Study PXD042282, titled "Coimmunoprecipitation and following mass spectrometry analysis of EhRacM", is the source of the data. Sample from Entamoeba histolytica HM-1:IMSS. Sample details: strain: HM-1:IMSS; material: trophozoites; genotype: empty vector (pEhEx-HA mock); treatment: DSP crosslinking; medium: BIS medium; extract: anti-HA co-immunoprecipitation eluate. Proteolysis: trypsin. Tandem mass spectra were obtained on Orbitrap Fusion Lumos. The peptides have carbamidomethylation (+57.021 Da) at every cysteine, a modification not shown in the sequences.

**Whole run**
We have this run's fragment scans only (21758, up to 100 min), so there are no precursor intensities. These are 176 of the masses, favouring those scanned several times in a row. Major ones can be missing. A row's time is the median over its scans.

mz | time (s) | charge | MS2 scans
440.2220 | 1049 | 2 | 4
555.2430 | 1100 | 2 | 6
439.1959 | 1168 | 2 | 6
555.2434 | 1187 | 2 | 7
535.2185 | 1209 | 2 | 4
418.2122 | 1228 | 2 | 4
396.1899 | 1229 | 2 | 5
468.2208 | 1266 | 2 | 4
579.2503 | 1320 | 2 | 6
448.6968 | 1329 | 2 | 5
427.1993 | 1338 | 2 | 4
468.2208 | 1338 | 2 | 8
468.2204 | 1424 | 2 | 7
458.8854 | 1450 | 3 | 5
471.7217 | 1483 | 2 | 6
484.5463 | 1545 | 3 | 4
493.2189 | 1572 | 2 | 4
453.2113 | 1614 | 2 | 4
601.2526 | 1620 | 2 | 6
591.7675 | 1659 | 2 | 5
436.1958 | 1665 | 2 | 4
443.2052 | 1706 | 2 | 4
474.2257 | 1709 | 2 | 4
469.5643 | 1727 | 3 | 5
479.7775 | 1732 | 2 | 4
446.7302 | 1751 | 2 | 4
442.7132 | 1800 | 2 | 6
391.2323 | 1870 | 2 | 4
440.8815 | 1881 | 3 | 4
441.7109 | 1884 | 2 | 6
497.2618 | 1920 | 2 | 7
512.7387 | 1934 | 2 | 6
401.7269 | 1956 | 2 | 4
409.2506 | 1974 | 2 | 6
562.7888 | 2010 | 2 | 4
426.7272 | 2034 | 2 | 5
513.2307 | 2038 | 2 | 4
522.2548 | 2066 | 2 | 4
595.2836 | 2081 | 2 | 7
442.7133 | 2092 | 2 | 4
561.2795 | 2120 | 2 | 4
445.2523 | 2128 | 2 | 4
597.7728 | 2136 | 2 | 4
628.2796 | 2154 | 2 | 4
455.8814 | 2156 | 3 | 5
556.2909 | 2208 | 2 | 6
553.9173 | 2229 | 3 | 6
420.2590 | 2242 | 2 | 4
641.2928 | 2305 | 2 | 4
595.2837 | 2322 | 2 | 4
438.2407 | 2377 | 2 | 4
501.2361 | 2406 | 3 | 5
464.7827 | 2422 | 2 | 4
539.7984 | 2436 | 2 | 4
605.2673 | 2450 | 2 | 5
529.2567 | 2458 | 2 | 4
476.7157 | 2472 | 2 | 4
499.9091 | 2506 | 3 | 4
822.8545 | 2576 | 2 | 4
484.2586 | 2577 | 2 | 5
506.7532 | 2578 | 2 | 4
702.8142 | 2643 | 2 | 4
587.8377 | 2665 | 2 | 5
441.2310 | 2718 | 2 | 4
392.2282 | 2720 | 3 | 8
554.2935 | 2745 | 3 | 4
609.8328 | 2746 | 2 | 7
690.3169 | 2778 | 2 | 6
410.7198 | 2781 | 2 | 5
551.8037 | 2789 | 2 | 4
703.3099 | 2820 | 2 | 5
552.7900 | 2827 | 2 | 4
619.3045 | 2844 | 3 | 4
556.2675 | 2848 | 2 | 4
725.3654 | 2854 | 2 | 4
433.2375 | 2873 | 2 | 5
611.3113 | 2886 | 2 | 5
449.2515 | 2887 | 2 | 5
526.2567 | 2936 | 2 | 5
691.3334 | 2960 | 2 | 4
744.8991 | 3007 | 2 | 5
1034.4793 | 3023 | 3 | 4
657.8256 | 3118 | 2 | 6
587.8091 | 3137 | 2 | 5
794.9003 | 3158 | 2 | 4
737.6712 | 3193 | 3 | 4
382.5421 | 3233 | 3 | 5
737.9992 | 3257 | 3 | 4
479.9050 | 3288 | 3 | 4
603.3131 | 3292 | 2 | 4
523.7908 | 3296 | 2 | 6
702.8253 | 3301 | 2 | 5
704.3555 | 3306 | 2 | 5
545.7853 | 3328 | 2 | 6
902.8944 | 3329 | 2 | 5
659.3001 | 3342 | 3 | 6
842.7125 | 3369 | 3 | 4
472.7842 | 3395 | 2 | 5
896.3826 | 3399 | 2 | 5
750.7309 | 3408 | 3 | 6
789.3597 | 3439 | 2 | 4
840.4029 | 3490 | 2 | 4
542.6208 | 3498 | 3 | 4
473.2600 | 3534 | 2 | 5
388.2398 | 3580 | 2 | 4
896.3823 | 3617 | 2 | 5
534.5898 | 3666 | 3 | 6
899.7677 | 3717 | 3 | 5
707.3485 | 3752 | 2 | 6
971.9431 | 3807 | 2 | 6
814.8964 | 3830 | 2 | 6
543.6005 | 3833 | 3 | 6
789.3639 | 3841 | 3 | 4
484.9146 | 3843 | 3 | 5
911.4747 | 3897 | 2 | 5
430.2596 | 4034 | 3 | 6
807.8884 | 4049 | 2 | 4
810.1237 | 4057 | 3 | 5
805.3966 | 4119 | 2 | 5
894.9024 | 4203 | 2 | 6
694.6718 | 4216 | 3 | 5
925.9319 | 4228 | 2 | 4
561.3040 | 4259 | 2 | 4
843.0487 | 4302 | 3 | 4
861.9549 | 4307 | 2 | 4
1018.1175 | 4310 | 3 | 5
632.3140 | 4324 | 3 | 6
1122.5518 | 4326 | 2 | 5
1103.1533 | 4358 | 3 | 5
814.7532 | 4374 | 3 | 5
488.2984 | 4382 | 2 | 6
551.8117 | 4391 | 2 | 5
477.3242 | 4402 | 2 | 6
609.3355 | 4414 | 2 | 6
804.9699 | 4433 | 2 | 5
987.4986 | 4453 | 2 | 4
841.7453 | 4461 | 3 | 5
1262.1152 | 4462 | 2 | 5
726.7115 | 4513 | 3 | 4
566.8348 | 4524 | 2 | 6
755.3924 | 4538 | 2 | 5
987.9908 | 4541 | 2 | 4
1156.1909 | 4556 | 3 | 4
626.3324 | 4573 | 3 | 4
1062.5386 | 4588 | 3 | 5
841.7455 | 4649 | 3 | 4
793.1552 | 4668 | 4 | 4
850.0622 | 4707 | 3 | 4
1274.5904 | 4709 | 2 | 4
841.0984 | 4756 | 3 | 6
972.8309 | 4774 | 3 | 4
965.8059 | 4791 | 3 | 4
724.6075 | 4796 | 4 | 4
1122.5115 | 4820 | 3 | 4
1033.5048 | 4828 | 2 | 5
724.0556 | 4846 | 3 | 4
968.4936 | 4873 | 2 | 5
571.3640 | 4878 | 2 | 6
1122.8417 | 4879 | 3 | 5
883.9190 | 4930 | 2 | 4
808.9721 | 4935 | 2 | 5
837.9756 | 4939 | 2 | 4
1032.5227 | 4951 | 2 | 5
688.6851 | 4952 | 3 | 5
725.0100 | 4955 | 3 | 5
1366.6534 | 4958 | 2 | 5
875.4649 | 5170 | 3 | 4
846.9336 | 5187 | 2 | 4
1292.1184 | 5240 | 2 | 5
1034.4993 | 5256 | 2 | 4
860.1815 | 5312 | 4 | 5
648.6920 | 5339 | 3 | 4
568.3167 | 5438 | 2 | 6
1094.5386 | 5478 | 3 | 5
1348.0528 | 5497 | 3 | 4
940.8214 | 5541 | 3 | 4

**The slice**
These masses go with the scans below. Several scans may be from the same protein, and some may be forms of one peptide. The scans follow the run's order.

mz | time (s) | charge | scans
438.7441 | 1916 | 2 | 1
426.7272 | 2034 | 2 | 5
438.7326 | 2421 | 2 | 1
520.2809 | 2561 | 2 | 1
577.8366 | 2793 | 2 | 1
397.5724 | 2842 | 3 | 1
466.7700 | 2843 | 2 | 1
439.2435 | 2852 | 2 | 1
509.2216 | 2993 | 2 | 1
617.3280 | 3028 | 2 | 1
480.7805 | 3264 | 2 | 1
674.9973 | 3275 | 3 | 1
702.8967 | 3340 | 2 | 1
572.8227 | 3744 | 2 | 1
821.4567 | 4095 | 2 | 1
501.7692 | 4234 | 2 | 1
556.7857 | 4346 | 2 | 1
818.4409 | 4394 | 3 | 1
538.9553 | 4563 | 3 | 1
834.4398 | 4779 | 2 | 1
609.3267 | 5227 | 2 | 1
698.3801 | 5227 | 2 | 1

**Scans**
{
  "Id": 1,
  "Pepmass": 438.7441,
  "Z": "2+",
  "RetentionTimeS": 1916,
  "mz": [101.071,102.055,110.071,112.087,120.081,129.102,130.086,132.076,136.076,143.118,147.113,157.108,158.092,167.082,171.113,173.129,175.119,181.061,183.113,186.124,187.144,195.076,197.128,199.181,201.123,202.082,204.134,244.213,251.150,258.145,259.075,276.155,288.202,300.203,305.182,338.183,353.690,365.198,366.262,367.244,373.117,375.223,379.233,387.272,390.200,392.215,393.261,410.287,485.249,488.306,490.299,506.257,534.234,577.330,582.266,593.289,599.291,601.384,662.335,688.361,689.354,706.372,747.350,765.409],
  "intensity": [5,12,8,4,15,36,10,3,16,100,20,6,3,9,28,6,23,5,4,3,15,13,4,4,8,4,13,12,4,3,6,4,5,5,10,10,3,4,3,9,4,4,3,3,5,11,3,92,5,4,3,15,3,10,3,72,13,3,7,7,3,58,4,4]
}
Assignment: GLLSNSTGK
Match confidence: 99%
Annotated peaks: 129.102 -> y1-H2O | 130.086 -> y1-NH3 | 143.118 -> a2 | 147.113 -> y1 | 171.113 -> b2 | 173.129 -> int. LS-CO | 183.113 -> int. LS-H2O | 186.124 -> y2-H2O | 201.123 -> int. LS | 202.082 -> int. SN | 204.134 -> y2 | 305.182 -> y3 | 353.690 -> y7^2+ | 392.215 -> y4 | 506.257 -> y5 | 593.289 -> y6 | 688.361 -> y7-H2O | 706.372 -> y7

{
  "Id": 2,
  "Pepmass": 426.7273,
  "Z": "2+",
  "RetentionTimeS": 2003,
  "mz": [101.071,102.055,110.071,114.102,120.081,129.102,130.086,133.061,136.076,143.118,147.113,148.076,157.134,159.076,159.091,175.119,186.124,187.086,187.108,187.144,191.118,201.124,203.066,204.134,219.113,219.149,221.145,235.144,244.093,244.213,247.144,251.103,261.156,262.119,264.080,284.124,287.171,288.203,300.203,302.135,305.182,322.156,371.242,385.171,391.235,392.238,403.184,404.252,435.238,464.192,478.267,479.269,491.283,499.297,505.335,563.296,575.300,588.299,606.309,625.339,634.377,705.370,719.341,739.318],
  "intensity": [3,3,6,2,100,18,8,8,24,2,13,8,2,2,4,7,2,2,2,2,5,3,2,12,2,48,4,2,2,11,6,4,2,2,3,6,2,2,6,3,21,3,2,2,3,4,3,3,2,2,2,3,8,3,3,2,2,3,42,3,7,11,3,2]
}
Assignment: FVDSVTGK
Match confidence: 99%
Annotated peaks: 120.081 -> immonium F | 129.102 -> y1-H2O | 130.086 -> y1-NH3 | 147.113 -> y1 | 159.076 -> int. TG | 186.124 -> y2-H2O | 187.108 -> y2-NH3 | 201.124 -> int. VT | 203.066 -> int. DS | 204.134 -> y2 | 219.149 -> a2 | 247.144 -> b2 | 284.124 -> int. VDS-H2O | 287.171 -> y3-H2O | 302.135 -> int. VDS | 305.182 -> y3 | 403.184 -> int. DSVT | 404.252 -> y4 | 491.283 -> y5 | 588.299 -> y6-H2O | 606.309 -> y6

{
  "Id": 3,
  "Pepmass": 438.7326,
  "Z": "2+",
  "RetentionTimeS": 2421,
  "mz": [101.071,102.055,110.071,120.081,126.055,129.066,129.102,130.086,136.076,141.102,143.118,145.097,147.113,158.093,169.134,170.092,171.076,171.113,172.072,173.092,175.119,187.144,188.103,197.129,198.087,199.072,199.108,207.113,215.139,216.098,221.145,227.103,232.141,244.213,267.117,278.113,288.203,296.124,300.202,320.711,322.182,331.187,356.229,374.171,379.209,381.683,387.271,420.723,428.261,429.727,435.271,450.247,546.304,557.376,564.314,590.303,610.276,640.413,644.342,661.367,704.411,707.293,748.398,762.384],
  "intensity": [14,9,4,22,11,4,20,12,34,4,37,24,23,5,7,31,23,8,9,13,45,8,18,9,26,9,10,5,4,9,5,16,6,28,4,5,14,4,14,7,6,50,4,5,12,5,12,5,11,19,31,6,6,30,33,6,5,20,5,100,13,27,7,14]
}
Assignment: QSPEFIR
Match confidence: 99%
Annotated peaks: 101.071 -> a1 | 102.055 -> immonium E | 120.081 -> immonium F | 158.093 -> y1-NH3 | 175.119 -> y1 | 188.103 -> a2 | 198.087 -> b2-H2O | 199.072 -> b2-NH3 | 199.108 -> int. PE-CO | 216.098 -> b2 | 227.103 -> int. PE | 288.203 -> y2 | 296.124 -> b3-NH3 | 322.182 -> y5-H2O^2+ | 331.187 -> y5^2+ | 374.171 -> int. PEF | 429.727 -> prec-H2O^2+ | 435.271 -> y3 | 546.304 -> y4-H2O | 564.314 -> y4 | 644.342 -> y5-NH3 | 661.367 -> y5 | 748.398 -> y6

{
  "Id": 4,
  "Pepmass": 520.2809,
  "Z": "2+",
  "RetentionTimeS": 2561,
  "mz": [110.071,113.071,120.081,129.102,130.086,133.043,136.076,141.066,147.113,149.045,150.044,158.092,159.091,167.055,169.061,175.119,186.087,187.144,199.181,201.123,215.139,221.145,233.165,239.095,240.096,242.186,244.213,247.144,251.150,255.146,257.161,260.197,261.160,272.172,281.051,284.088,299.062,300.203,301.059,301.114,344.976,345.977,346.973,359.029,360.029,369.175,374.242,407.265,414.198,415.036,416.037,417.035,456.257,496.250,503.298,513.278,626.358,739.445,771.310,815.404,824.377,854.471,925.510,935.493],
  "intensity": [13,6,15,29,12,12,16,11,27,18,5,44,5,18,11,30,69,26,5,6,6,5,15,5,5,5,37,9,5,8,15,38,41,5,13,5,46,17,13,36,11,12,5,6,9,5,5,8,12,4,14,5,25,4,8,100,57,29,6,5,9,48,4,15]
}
Assignment: NADLLGPSPR
Match confidence: 99%
Annotated peaks: 158.092 -> a2 | 169.061 -> b2-NH3 | 175.119 -> y1 | 186.087 -> b2 | 255.146 -> y2-NH3 | 272.172 -> y2 | 284.088 -> b3-NH3 | 301.114 -> b3 | 414.198 -> b4 | 456.257 -> y4 | 496.250 -> y5-NH3 | 513.278 -> y5 | 626.358 -> y6 | 739.445 -> y7 | 854.471 -> y8 | 925.510 -> y9

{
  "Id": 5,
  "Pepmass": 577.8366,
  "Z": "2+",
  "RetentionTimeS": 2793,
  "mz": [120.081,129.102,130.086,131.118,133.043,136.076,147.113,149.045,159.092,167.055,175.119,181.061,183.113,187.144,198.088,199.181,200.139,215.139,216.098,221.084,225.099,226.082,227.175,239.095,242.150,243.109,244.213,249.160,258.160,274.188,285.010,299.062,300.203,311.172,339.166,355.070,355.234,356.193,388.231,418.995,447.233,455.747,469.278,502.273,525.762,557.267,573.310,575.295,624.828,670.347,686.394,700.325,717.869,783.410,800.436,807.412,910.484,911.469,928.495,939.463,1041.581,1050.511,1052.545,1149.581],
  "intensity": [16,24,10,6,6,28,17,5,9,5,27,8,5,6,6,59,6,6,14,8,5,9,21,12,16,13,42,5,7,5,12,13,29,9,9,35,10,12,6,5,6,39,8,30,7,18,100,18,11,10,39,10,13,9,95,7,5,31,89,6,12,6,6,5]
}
Assignment: ILQNIANNVR
Match confidence: 99%
Annotated peaks: 175.119 -> y1 | 199.181 -> a2 | 227.175 -> b2 | 242.150 -> int. LQ | 243.109 -> int. QN | 274.188 -> y2 | 355.234 -> b3 | 356.193 -> int. LQN | 388.231 -> y3 | 469.278 -> b4 | 502.273 -> y4 | 573.310 -> y5 | 686.394 -> y6 | 783.410 -> y7-NH3 | 800.436 -> y7 | 911.469 -> y8-NH3 | 928.495 -> y8 | 1041.581 -> y9

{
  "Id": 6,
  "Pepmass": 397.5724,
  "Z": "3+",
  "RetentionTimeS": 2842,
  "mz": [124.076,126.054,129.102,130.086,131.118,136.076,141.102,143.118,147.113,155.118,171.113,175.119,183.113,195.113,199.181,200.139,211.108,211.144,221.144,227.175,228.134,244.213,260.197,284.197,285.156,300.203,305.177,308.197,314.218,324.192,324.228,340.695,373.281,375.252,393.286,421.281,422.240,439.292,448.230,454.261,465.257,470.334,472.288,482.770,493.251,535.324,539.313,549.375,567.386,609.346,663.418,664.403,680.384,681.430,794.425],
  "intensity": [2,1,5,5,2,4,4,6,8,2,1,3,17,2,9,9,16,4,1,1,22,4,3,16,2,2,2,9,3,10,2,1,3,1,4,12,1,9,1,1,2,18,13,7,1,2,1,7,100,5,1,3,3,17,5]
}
Assignment: IIGINAHPSIR
Match confidence: 99%
Annotated peaks: 175.119 -> y1 | 199.181 -> a2 | 227.175 -> b2 | 228.134 -> y4-NH3^2+ | 284.197 -> b3 | 285.156 -> int. GIN | 305.177 -> y5^2+ | 340.695 -> y6^2+ | 454.261 -> y8^2+ | 472.288 -> y4 | 482.770 -> y9^2+ | 539.313 -> y10^2+ | 609.346 -> y5 | 680.384 -> y6 | 794.425 -> y7
Probably co-isolated: INPPLIK, 2+, precursor 397.76. Ions: 147.113 -> y1 | 260.197 -> y2 | 373.281 -> y3 | 422.240 -> b4 | 470.334 -> y4 | 535.324 -> b5 | 567.386 -> y5 | 681.430 -> y6

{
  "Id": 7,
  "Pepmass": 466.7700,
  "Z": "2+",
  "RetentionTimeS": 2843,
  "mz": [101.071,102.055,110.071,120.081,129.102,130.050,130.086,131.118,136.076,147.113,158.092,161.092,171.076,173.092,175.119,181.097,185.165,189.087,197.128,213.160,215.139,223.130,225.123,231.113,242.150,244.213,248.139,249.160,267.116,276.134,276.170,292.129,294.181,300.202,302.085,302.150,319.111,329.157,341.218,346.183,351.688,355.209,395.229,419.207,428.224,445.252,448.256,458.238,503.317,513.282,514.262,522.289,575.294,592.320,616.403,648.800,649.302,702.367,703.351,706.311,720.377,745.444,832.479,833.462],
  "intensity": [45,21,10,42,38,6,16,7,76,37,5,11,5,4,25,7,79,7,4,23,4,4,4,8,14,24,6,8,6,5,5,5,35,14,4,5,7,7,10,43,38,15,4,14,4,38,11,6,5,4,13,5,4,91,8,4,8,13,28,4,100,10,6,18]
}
Assignment: VLQFVGNR
Match confidence: 99%
Annotated peaks: 101.071 -> immonium Q | 120.081 -> immonium F | 158.092 -> y1-NH3 | 175.119 -> y1 | 185.165 -> a2 | 213.160 -> b2 | 223.130 -> y4^2+ | 242.150 -> int. LQ | 248.139 -> int. QF-CO | 276.134 -> int. QF | 329.157 -> y3-NH3 | 341.218 -> b3 | 346.183 -> y3 | 428.224 -> y4-NH3 | 445.252 -> y4 | 575.294 -> y5-NH3 | 592.320 -> y5 | 703.351 -> y6-NH3 | 720.377 -> y6 | 833.462 -> y7

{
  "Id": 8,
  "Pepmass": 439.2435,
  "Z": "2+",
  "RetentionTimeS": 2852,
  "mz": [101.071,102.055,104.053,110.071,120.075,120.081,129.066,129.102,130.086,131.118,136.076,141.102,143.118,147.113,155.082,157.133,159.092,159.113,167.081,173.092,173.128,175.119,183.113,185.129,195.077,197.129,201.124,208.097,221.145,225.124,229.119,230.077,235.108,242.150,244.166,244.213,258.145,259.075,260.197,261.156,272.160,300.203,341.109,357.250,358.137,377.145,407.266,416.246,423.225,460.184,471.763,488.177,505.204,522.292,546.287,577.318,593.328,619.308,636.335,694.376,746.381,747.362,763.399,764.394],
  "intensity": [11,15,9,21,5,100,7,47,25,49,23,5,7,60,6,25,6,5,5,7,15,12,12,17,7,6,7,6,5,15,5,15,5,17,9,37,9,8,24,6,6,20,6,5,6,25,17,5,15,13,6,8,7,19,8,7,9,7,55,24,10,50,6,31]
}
Assignment: LQNDFLK
Match confidence: 99%
Annotated peaks: 101.071 -> immonium Q | 120.081 -> immonium F | 129.102 -> y1-H2O | 130.086 -> y1-NH3 | 147.113 -> y1 | 225.124 -> b2-NH3 | 230.077 -> int. ND | 242.150 -> b2 | 260.197 -> y2 | 358.137 -> int. QND | 377.145 -> int. NDF | 407.266 -> y3 | 505.204 -> int. QNDF | 522.292 -> y4 | 619.308 -> y5-NH3 | 636.335 -> y5 | 746.381 -> y6-H2O | 747.362 -> y6-NH3 | 764.394 -> y6

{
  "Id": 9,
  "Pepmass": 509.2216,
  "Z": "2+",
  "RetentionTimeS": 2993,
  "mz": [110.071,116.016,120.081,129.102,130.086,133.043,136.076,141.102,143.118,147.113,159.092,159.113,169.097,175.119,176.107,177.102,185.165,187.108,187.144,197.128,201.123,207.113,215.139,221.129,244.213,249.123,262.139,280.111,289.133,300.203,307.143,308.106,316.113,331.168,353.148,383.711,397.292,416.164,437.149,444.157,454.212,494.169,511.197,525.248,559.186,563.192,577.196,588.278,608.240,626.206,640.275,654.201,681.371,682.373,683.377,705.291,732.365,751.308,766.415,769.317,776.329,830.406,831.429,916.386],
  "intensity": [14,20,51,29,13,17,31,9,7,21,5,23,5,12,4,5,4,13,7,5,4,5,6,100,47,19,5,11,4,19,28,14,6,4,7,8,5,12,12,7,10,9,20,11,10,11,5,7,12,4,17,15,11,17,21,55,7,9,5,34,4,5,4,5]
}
Assignment: TFEDAFCK
Match confidence: 99%
Annotated peaks: 120.081 -> immonium F | 129.102 -> y1-H2O | 130.086 -> y1-NH3 | 133.043 -> immonium C(cam) | 147.113 -> y1 | 221.129 -> a2 | 249.123 -> b2 | 289.133 -> y2-H2O | 307.143 -> y2 | 316.113 -> int. EDA | 454.212 -> y3 | 494.169 -> int. DAFC | 525.248 -> y4 | 640.275 -> y5 | 751.308 -> y6-H2O | 769.317 -> y6 | 916.386 -> y7

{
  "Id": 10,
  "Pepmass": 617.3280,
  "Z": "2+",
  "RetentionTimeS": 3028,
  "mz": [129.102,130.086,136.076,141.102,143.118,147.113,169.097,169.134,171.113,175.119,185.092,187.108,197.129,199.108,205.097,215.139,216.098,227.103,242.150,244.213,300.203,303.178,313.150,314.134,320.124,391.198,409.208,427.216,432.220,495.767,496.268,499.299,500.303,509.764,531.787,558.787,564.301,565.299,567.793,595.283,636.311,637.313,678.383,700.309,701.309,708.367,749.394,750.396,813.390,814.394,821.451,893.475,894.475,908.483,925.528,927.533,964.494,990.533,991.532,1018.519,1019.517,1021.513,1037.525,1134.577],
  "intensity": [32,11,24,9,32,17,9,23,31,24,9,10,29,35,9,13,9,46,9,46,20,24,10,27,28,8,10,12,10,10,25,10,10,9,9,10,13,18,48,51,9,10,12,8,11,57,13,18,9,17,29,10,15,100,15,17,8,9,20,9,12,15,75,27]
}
Assignment: VPESLIYEQR
Match confidence: 99%
Annotated peaks: 136.076 -> immonium Y | 169.134 -> a2 | 175.119 -> y1 | 197.129 -> b2 | 199.108 -> int. PE-CO | 227.103 -> int. PE | 303.178 -> y2 | 314.134 -> int. PES | 427.216 -> int. PESL | 432.220 -> y3 | 558.787 -> y9-H2O^2+ | 567.793 -> y9^2+ | 595.283 -> y4 | 708.367 -> y5 | 821.451 -> y6 | 908.483 -> y7 | 1019.517 -> y8-H2O | 1037.525 -> y8 | 1134.577 -> y9

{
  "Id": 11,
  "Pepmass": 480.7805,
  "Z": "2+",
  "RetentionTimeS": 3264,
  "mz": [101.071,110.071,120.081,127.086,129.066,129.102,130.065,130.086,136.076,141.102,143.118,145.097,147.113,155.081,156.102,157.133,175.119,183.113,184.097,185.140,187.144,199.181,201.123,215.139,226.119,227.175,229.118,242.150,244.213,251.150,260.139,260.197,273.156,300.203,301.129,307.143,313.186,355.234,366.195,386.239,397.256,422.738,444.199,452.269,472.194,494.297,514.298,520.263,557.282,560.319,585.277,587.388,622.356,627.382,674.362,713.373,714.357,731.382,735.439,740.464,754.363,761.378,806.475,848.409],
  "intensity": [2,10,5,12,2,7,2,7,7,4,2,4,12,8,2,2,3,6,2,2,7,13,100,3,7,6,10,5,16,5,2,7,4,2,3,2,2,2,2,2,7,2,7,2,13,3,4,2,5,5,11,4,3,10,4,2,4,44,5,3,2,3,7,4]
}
Assignment: GPALQAYLK
Match confidence: 99%
Annotated peaks: 101.071 -> immonium Q | 127.086 -> a2 | 129.102 -> y1-H2O | 130.086 -> y1-NH3 | 136.076 -> immonium Y | 147.113 -> y1 | 155.081 -> b2 | 226.119 -> b3 | 260.197 -> y2 | 452.269 -> y8^2+ | 494.297 -> y4 | 622.356 -> y5 | 735.439 -> y6 | 806.475 -> y7

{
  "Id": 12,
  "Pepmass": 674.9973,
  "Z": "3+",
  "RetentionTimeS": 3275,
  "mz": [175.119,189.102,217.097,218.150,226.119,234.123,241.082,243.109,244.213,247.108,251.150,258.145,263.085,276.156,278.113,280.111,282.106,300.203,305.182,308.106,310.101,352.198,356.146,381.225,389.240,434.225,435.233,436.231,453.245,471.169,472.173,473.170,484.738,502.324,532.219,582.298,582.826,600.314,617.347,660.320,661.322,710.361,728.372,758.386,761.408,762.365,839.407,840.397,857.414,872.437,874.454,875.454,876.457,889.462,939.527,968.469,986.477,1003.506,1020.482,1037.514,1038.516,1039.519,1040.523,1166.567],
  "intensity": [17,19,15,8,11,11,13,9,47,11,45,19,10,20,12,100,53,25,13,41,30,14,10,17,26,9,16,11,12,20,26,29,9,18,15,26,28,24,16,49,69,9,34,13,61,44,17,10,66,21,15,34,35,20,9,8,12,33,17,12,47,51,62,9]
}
Assignment: LHTTFQEYNQSGDILEK
Match confidence: 99%
Annotated peaks: 251.150 -> b2 | 258.145 -> y2-H2O | 276.156 -> y2 | 352.198 -> b3 | 389.240 -> y3 | 435.233 -> b4-H2O | 436.231 -> y8-H2O^2+ | 453.245 -> b4 | 502.324 -> y4 | 582.298 -> b5-H2O | 600.314 -> b5 | 617.347 -> y5 | 710.361 -> b6-H2O | 728.372 -> b6 | 761.408 -> y7 | 839.407 -> b7-H2O | 857.414 -> b7 | 872.437 -> y8-NH3 | 889.462 -> y8 | 986.477 -> y9-NH3 | 1003.506 -> y9 | 1020.482 -> b8 | 1166.567 -> y10

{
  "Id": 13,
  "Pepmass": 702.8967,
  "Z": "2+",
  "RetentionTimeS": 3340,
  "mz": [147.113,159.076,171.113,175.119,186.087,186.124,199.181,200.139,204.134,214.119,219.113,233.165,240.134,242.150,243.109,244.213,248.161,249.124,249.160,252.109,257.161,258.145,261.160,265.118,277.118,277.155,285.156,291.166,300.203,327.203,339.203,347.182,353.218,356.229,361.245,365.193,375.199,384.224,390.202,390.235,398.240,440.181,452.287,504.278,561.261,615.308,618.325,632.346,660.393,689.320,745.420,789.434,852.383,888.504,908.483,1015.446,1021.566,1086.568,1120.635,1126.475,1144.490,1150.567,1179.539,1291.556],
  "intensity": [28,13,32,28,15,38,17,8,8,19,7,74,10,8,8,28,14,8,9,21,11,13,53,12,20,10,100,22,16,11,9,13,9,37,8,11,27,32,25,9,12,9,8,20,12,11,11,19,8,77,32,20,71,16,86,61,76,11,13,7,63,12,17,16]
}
Assignment: VANVIYIQNVSGK
Match confidence: 99%
Annotated peaks: 147.113 -> y1 | 171.113 -> b2 | 186.124 -> y2-H2O | 204.134 -> y2 | 257.161 -> a3 | 285.156 -> b3 | 291.166 -> y3 | 327.203 -> int. NVI | 356.229 -> a4 | 384.224 -> b4 | 390.235 -> y4 | 398.240 -> int. ANVI | 504.278 -> y5 | 615.308 -> y6-NH3 | 745.420 -> y7 | 908.483 -> y8 | 1021.566 -> y9 | 1120.635 -> y10
Probably co-isolated: IFEYYGAADAER, 2+, precursor 702.82. Ions: 175.119 -> y1 | 261.160 -> b2 | 375.199 -> y3 | 390.202 -> b3 | 561.261 -> y5 | 689.320 -> y7 | 852.383 -> y8 | 1015.446 -> y9 | 1144.490 -> y10 | 1291.556 -> y11

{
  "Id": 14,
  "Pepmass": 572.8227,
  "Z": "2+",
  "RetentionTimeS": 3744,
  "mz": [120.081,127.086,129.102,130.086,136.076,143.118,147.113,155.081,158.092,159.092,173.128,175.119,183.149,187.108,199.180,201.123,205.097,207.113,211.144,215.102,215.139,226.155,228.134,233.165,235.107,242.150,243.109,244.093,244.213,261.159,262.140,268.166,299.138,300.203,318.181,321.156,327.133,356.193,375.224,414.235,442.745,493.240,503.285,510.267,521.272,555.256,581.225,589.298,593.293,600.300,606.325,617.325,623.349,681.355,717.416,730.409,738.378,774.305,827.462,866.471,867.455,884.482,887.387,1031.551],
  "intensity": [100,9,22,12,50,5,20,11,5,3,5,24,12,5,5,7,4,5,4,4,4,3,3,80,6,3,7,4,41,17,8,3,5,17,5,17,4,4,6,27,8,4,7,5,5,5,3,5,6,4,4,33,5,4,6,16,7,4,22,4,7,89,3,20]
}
Assignment: LFGPINQLDK
Match confidence: 99%
Annotated peaks: 120.081 -> immonium F | 127.086 -> int. GP-CO | 129.102 -> y1-H2O | 130.086 -> y1-NH3 | 147.113 -> y1 | 155.081 -> int. GP | 183.149 -> int. PI-CO | 205.097 -> int. FG | 211.144 -> int. PI | 228.134 -> int. IN | 233.165 -> a2 | 242.150 -> int. QL | 243.109 -> int. NQ | 261.159 -> b2 | 262.140 -> y2 | 268.166 -> int. GPI | 318.181 -> b3 | 356.193 -> int. INQ | 375.224 -> y3 | 414.235 -> y7^2+ | 442.745 -> y8^2+ | 503.285 -> y4 | 600.300 -> y5-NH3 | 617.325 -> y5 | 681.355 -> int. PINQLD | 730.409 -> y6 | 827.462 -> y7 | 866.471 -> b8-NH3 | 867.455 -> y8-NH3 | 884.482 -> y8 | 1031.551 -> y9

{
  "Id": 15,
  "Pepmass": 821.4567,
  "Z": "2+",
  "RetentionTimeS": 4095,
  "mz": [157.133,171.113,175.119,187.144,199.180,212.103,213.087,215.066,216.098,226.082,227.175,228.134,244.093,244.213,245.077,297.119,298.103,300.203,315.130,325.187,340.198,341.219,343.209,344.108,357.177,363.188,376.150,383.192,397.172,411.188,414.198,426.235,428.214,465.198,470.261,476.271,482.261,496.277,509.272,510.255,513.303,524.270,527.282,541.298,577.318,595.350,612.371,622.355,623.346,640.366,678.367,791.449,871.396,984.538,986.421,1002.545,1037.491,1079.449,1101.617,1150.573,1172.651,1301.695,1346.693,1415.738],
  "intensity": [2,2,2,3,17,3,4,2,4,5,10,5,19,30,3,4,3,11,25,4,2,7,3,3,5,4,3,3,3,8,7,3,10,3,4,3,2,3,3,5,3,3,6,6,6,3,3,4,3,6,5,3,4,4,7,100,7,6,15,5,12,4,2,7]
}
Assignment: LLNEAVPNLTTLSEK
Match confidence: 99%
Annotated peaks: 199.180 -> a2 | 212.103 -> int. PN | 216.098 -> int. NE-CO | 226.082 -> int. NE-H2O | 227.175 -> b2 | 228.134 -> int. LN | 244.093 -> int. NE | 297.119 -> int. NEA-H2O | 315.130 -> int. NEA | 325.187 -> int. PNL | 341.219 -> b3 | 357.177 -> int. LNE | 363.188 -> y3 | 414.198 -> int. NEAV | 426.235 -> int. PNLT | 428.214 -> int. LNEA | 470.261 -> b4 | 476.271 -> y4 | 513.303 -> a5 | 524.270 -> b5-NH3 | 527.282 -> int. PNLTT | 541.298 -> b5 | 577.318 -> y5 | 612.371 -> a6 | 622.355 -> b6-H2O | 623.346 -> b6-NH3 | 640.366 -> b6 | 678.367 -> y6 | 791.449 -> y7 | 984.538 -> y9-H2O | 1002.545 -> y9 | 1101.617 -> y10 | 1172.651 -> y11 | 1301.695 -> y12 | 1415.738 -> y13
Probably co-isolated: IGSLEVHEGDILTIDGSTGCVYK, 3+, precursor 821.74. Ions: 171.113 -> b2 | 871.396 -> y8 | 986.421 -> y9 | 1037.491 -> b10 | 1150.573 -> b11

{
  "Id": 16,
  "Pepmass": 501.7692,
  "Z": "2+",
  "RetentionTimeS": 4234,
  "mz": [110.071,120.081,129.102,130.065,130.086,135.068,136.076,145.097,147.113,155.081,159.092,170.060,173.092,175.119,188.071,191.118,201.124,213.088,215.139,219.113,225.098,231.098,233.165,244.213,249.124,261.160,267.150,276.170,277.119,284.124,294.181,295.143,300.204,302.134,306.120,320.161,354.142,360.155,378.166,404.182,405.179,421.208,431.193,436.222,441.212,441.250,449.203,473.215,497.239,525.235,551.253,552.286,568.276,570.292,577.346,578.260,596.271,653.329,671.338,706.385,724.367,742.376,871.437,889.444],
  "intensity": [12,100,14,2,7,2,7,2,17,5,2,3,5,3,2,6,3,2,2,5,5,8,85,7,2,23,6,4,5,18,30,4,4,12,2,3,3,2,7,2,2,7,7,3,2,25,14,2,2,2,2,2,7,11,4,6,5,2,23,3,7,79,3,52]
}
Assignment: IFATEFFK
Match confidence: 99%
Annotated peaks: 120.081 -> immonium F | 129.102 -> y1-H2O | 130.086 -> y1-NH3 | 145.097 -> int. AT-CO | 147.113 -> y1 | 155.081 -> int. AT-H2O | 173.092 -> int. AT | 191.118 -> int. FA-CO | 213.088 -> int. TE-H2O | 219.113 -> int. FA | 231.098 -> int. TE | 233.165 -> a2 | 249.124 -> int. EF-CO | 261.160 -> b2 | 267.150 -> int. FF-CO | 276.170 -> y2-H2O | 277.119 -> int. EF | 284.124 -> int. ATE-H2O | 294.181 -> y2 | 295.143 -> int. FF | 302.134 -> int. ATE | 320.161 -> int. FAT | 360.155 -> int. TEF-H2O | 378.166 -> int. TEF | 436.222 -> y7-H2O^2+ | 441.250 -> y3 | 449.203 -> int. FATE | 525.235 -> int. TEFF | 552.286 -> y4-H2O | 570.292 -> y4 | 653.329 -> y5-H2O | 671.338 -> y5 | 724.367 -> y6-H2O | 742.376 -> y6 | 871.437 -> y7-H2O | 889.444 -> y7

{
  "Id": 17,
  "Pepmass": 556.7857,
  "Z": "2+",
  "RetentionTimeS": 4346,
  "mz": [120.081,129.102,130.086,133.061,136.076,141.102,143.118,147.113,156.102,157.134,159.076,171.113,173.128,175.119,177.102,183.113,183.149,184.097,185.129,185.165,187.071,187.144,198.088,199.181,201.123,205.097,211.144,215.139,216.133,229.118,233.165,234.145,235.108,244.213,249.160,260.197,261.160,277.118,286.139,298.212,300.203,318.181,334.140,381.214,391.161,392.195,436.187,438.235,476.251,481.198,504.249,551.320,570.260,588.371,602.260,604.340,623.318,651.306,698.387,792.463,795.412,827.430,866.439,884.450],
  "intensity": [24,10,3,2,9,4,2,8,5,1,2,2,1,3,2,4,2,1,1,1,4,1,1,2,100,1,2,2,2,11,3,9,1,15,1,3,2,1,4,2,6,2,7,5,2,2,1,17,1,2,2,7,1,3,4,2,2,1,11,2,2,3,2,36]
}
Assignment: DIGEFIGFSK
Match confidence: 99%
Annotated peaks: 120.081 -> immonium F | 129.102 -> y1-H2O | 130.086 -> y1-NH3 | 143.118 -> int. IG-CO | 147.113 -> y1 | 159.076 -> int. GE-CO | 171.113 -> int. IG | 177.102 -> int. GF-CO | 187.071 -> int. GE | 201.123 -> a2 | 205.097 -> int. GF | 216.133 -> y2-H2O | 229.118 -> b2 | 233.165 -> int. FI-CO | 234.145 -> y2 | 235.108 -> int. FS | 261.160 -> int. FI | 277.118 -> int. EF | 286.139 -> b3 | 318.181 -> int. FIG | 334.140 -> int. GEF | 381.214 -> y3 | 438.235 -> y4 | 551.320 -> y5 | 698.387 -> y6 | 827.430 -> y7 | 866.439 -> y8-H2O | 884.450 -> y8

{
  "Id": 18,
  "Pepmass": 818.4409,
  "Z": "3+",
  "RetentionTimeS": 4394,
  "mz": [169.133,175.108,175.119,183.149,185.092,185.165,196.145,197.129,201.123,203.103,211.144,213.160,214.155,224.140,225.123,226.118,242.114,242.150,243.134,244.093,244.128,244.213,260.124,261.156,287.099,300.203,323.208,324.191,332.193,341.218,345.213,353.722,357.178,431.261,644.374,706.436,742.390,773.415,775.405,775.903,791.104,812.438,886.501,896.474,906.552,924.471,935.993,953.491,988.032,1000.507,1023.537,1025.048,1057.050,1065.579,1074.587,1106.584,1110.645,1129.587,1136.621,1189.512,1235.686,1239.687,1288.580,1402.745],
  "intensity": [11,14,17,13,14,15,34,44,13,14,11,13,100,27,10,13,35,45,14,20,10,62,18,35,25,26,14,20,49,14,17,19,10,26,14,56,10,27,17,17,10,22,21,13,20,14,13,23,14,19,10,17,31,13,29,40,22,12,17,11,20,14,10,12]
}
Assignment: QIVLEM[Oxidation]RPVIENEIENVVANK
Match confidence: 99%
Annotated peaks: 169.133 -> int. PV-CO | 185.165 -> int. IV-CO | 197.129 -> int. PV | 213.160 -> int. IV | 214.155 -> a2 | 224.140 -> b2-H2O | 225.123 -> b2-NH3 | 242.150 -> b2 | 243.134 -> int. LE | 244.093 -> int. EN | 244.128 -> y2-NH3 | 261.156 -> y2 | 323.208 -> b3-H2O | 324.191 -> b3-NH3 | 332.193 -> y3 | 341.218 -> b3 | 357.178 -> int. IEN | 431.261 -> y4 | 644.374 -> y6 | 773.415 -> y7 | 775.405 -> b13-H2O^2+ | 775.903 -> b13-NH3^2+ | 812.438 -> prec-H2O^3+ | 886.501 -> y8 | 896.474 -> b15-H2O^2+ | 935.993 -> y16^2+ | 953.491 -> b16-H2O^2+ | 1000.507 -> y17^2+ | 1025.048 -> y18-CH4SO^2+ | 1057.050 -> y18^2+ | 1065.579 -> b9-NH3 | 1074.587 -> y19-CH4SO^2+ | 1106.584 -> y19^2+ | 1129.587 -> y10

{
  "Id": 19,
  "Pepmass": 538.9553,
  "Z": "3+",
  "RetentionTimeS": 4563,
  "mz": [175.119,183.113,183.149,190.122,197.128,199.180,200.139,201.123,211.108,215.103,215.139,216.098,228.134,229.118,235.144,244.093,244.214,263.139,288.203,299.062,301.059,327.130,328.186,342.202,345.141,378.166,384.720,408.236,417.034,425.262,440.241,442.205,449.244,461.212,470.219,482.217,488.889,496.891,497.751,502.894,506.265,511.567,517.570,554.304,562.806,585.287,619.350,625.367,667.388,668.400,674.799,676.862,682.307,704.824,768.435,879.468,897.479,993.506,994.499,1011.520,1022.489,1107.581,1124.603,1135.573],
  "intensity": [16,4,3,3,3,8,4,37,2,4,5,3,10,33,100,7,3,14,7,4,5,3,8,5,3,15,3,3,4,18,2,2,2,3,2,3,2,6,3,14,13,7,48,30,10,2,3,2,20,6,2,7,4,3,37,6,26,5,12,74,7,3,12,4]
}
Assignment: YVDLINETIEHLR
Match confidence: 99%
Annotated peaks: 175.119 -> y1 | 197.128 -> int. TI-H2O | 200.139 -> int. IN-CO | 201.123 -> int. DL-CO | 215.103 -> int. VD | 215.139 -> int. TI | 216.098 -> int. NE-CO | 228.134 -> int. IN | 229.118 -> int. DL | 235.144 -> a2 | 244.093 -> int. NE | 263.139 -> b2 | 288.203 -> y2 | 327.130 -> int. NET-H2O | 328.186 -> int. VDL | 342.202 -> int. DLI | 345.141 -> int. NET | 378.166 -> b3 | 384.720 -> y6^2+ | 408.236 -> y3-NH3 | 425.262 -> y3 | 440.241 -> y7-H2O^2+ | 449.244 -> y7^2+ | 497.751 -> y8-NH3^2+ | 506.265 -> y8^2+ | 554.304 -> y4 | 562.806 -> y9^2+ | 619.350 -> y10^2+ | 667.388 -> y5 | 676.862 -> y11^2+ | 768.435 -> y6 | 879.468 -> y7-H2O | 897.479 -> y7 | 993.506 -> y8-H2O | 994.499 -> y8-NH3 | 1011.520 -> y8 | 1107.581 -> y9-NH3 | 1124.603 -> y9

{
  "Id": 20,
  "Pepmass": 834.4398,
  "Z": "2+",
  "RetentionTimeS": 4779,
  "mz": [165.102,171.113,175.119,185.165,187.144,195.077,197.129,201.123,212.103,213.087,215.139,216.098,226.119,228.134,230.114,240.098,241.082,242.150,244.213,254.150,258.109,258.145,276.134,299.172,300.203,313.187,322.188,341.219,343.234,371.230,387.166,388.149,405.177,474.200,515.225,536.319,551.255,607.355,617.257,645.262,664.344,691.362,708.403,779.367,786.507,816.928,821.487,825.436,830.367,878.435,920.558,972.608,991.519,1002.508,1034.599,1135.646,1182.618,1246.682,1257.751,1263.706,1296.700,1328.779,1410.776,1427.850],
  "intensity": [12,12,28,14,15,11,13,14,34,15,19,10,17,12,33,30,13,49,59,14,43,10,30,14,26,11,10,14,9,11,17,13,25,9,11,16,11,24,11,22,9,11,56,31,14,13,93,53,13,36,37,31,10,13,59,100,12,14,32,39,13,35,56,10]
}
Assignment: QEFQTNVLTATLFR
Match confidence: 99%
Annotated peaks: 175.119 -> y1 | 187.144 -> int. LT-CO | 197.129 -> int. LT-H2O | 215.139 -> int. LT | 216.098 -> int. TN | 230.114 -> a2 | 240.098 -> b2-H2O | 241.082 -> b2-NH3 | 258.109 -> b2 | 276.134 -> int. FQ | 322.188 -> y2 | 387.166 -> b3-H2O | 388.149 -> b3-NH3 | 405.177 -> b3 | 515.225 -> b4-H2O | 536.319 -> y4 | 607.355 -> y5 | 617.257 -> b5-NH3 | 708.403 -> y6 | 821.487 -> y7 | 825.436 -> prec-H2O^2+ | 830.367 -> b7-NH3 | 920.558 -> y8 | 1034.599 -> y9 | 1135.646 -> y10 | 1246.682 -> y11-NH3 | 1263.706 -> y11 | 1410.776 -> y12
Probably co-isolated: GAIVAGDISVLNTIVVK, 2+, precursor 835.00. Ions: 242.150 -> b3 | 341.219 -> b4 | 786.507 -> y7 | 972.608 -> y9 | 1328.779 -> y13 | 1427.850 -> y14

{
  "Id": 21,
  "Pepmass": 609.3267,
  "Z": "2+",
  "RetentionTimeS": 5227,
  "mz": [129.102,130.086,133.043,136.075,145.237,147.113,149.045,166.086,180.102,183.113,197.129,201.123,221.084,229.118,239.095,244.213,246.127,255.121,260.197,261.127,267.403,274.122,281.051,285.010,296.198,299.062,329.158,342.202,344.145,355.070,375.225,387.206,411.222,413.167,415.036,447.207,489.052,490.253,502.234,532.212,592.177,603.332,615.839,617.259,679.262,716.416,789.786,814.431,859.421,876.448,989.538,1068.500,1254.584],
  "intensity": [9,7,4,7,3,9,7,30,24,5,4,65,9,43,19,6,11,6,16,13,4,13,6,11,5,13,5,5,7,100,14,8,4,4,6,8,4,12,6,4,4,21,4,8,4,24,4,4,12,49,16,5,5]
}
Assignment: DLICLLDDLK
Match confidence: 99%
Annotated peaks: 129.102 -> y1-H2O | 130.086 -> y1-NH3 | 133.043 -> immonium C(cam) | 147.113 -> y1 | 201.123 -> a2 | 229.118 -> b2 | 246.127 -> int. IC-CO | 260.197 -> y2 | 274.122 -> int. IC | 342.202 -> b3 | 344.145 -> int. LDD | 375.225 -> y3 | 387.206 -> int. LIC | 490.253 -> y4 | 502.234 -> b4 | 603.332 -> y5 | 716.416 -> y6 | 859.421 -> y7-NH3 | 876.448 -> y7 | 989.538 -> y8

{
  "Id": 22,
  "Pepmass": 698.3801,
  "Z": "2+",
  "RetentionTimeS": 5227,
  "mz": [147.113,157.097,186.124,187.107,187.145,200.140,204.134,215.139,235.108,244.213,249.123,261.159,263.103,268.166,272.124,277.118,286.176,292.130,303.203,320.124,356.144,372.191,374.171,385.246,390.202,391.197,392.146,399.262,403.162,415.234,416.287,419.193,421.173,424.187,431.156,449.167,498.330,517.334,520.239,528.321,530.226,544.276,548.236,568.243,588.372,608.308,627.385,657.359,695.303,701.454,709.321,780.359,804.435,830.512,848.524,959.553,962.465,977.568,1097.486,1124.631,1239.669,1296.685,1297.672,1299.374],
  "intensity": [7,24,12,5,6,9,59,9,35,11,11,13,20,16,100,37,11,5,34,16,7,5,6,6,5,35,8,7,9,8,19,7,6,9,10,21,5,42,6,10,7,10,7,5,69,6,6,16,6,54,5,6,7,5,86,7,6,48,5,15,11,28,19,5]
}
Assignment: VGDFEFLATLVGK
Match confidence: 99%
Annotated peaks: 147.113 -> y1 | 157.097 -> b2 | 186.124 -> y2-H2O | 187.107 -> y2-NH3 | 187.145 -> int. TL-CO | 204.134 -> y2 | 215.139 -> int. TL | 235.108 -> int. DF-CO | 249.123 -> int. FE-CO | 261.159 -> int. FL | 263.103 -> int. DF | 272.124 -> b3 | 277.118 -> int. FE | 286.176 -> y3-NH3 | 303.203 -> y3 | 320.124 -> int. GDF | 372.191 -> int. EFL-H2O | 385.246 -> int. ATLV | 390.202 -> int. EFL | 391.197 -> a4 | 392.146 -> int. DFE | 399.262 -> y4-NH3 | 416.287 -> y4 | 419.193 -> b4 | 424.187 -> int. FEF | 449.167 -> int. GDFE | 517.334 -> y5 | 520.239 -> a5 | 530.226 -> b5-H2O | 548.236 -> b5 | 588.372 -> y6 | 695.303 -> b6 | 701.454 -> y7 | 830.512 -> y8-H2O | 848.524 -> y8 | 959.553 -> y9-H2O | 962.465 -> b9-H2O | 977.568 -> y9 | 1124.631 -> y10 | 1239.669 -> y11 | 1296.685 -> y12

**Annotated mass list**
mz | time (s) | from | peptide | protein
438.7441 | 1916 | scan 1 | GLLSNSTGK | Cullin, putative (C4LZ01)
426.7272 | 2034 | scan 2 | FVDSVTGK | TLDc domain-containing protein (C4LWC1)
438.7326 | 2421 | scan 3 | QSPEFIR | Cullin, putative (C4LZ01)
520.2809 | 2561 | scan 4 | NADLLGPSPR | Ras GTPase-activating protein, putative (C4M129)
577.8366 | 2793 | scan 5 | ILQNIANNVR | Ras GTPase-activating protein, putative (C4M129)
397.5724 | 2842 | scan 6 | IIGINAHPSIR | Ras GTPase-activating protein, putative (C4M129)
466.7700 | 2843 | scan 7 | VLQFVGNR | Cullin, putative (C4LZ01)
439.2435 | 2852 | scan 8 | LQNDFLK | Cullin, putative (C4LZ01)
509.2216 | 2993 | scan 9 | TFEDAFCK | Cullin, putative (C4LZ01)
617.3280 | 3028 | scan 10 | VPESLIYEQR | Ras GTPase-activating protein, putative (C4M129)
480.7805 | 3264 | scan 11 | GPALQAYLK | Ras GTPase-activating protein, putative (C4M129)
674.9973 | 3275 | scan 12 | LHTTFQEYNQSGDILEK | Cullin, putative (C4LZ01)
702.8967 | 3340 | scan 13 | VANVIYIQNVSGK | TLDc domain-containing protein (C4LWC1)
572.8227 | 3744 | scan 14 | LFGPINQLDK | Cullin, putative (C4LZ01)
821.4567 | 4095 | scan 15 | LLNEAVPNLTTLSEK | Ras GTPase-activating protein, putative (C4M129)
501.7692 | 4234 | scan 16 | IFATEFFK | Cullin, putative (C4LZ01)
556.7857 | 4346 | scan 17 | DIGEFIGFSK | Ras GTPase-activating protein, putative (C4M129)
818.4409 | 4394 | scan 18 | QIVLEM[Oxidation]RPVIENEIENVVANK | TLDc domain-containing protein (C4LWC1)
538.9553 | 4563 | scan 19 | YVDLINETIEHLR | Cullin, putative (C4LZ01)
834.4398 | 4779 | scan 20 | QEFQTNVLTATLFR | Ras GTPase-activating protein, putative (C4M129)
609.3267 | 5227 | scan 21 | DLICLLDDLK | TLDc domain-containing protein (C4LWC1)
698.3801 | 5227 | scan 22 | VGDFEFLATLVGK | Ras GTPase-activating protein, putative (C4M129)

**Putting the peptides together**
- Scans 1, 3, 7, 8, 9, 12, 14, 16 and 19: 9 peptides of Cullin, putative (EHI_118180, C4LZ01). These scans cover residues 194-201, 209-216, 253-259, 287-296, 319-325, 418-425, 470-486, 614-622 and 692-704 of its 741 residues.
- Scans 2, 13, 18 and 21: 4 peptides of TLDc domain-containing protein (EHI_155720, C4LWC1). These scans cover residues 73-82, 171-191, 209-216 and 292-304 of its 344 residues.
- Scans 4, 5, 6, 10, 11, 15, 17, 20 and 22: 9 peptides of Ras GTPase-activating protein, putative (EHI_105250, C4M129). These scans cover residues 85-98, 255-264, 282-290, 322-336, 370-379, 481-491, 519-528, 568-577 and 621-633 of its 727 residues.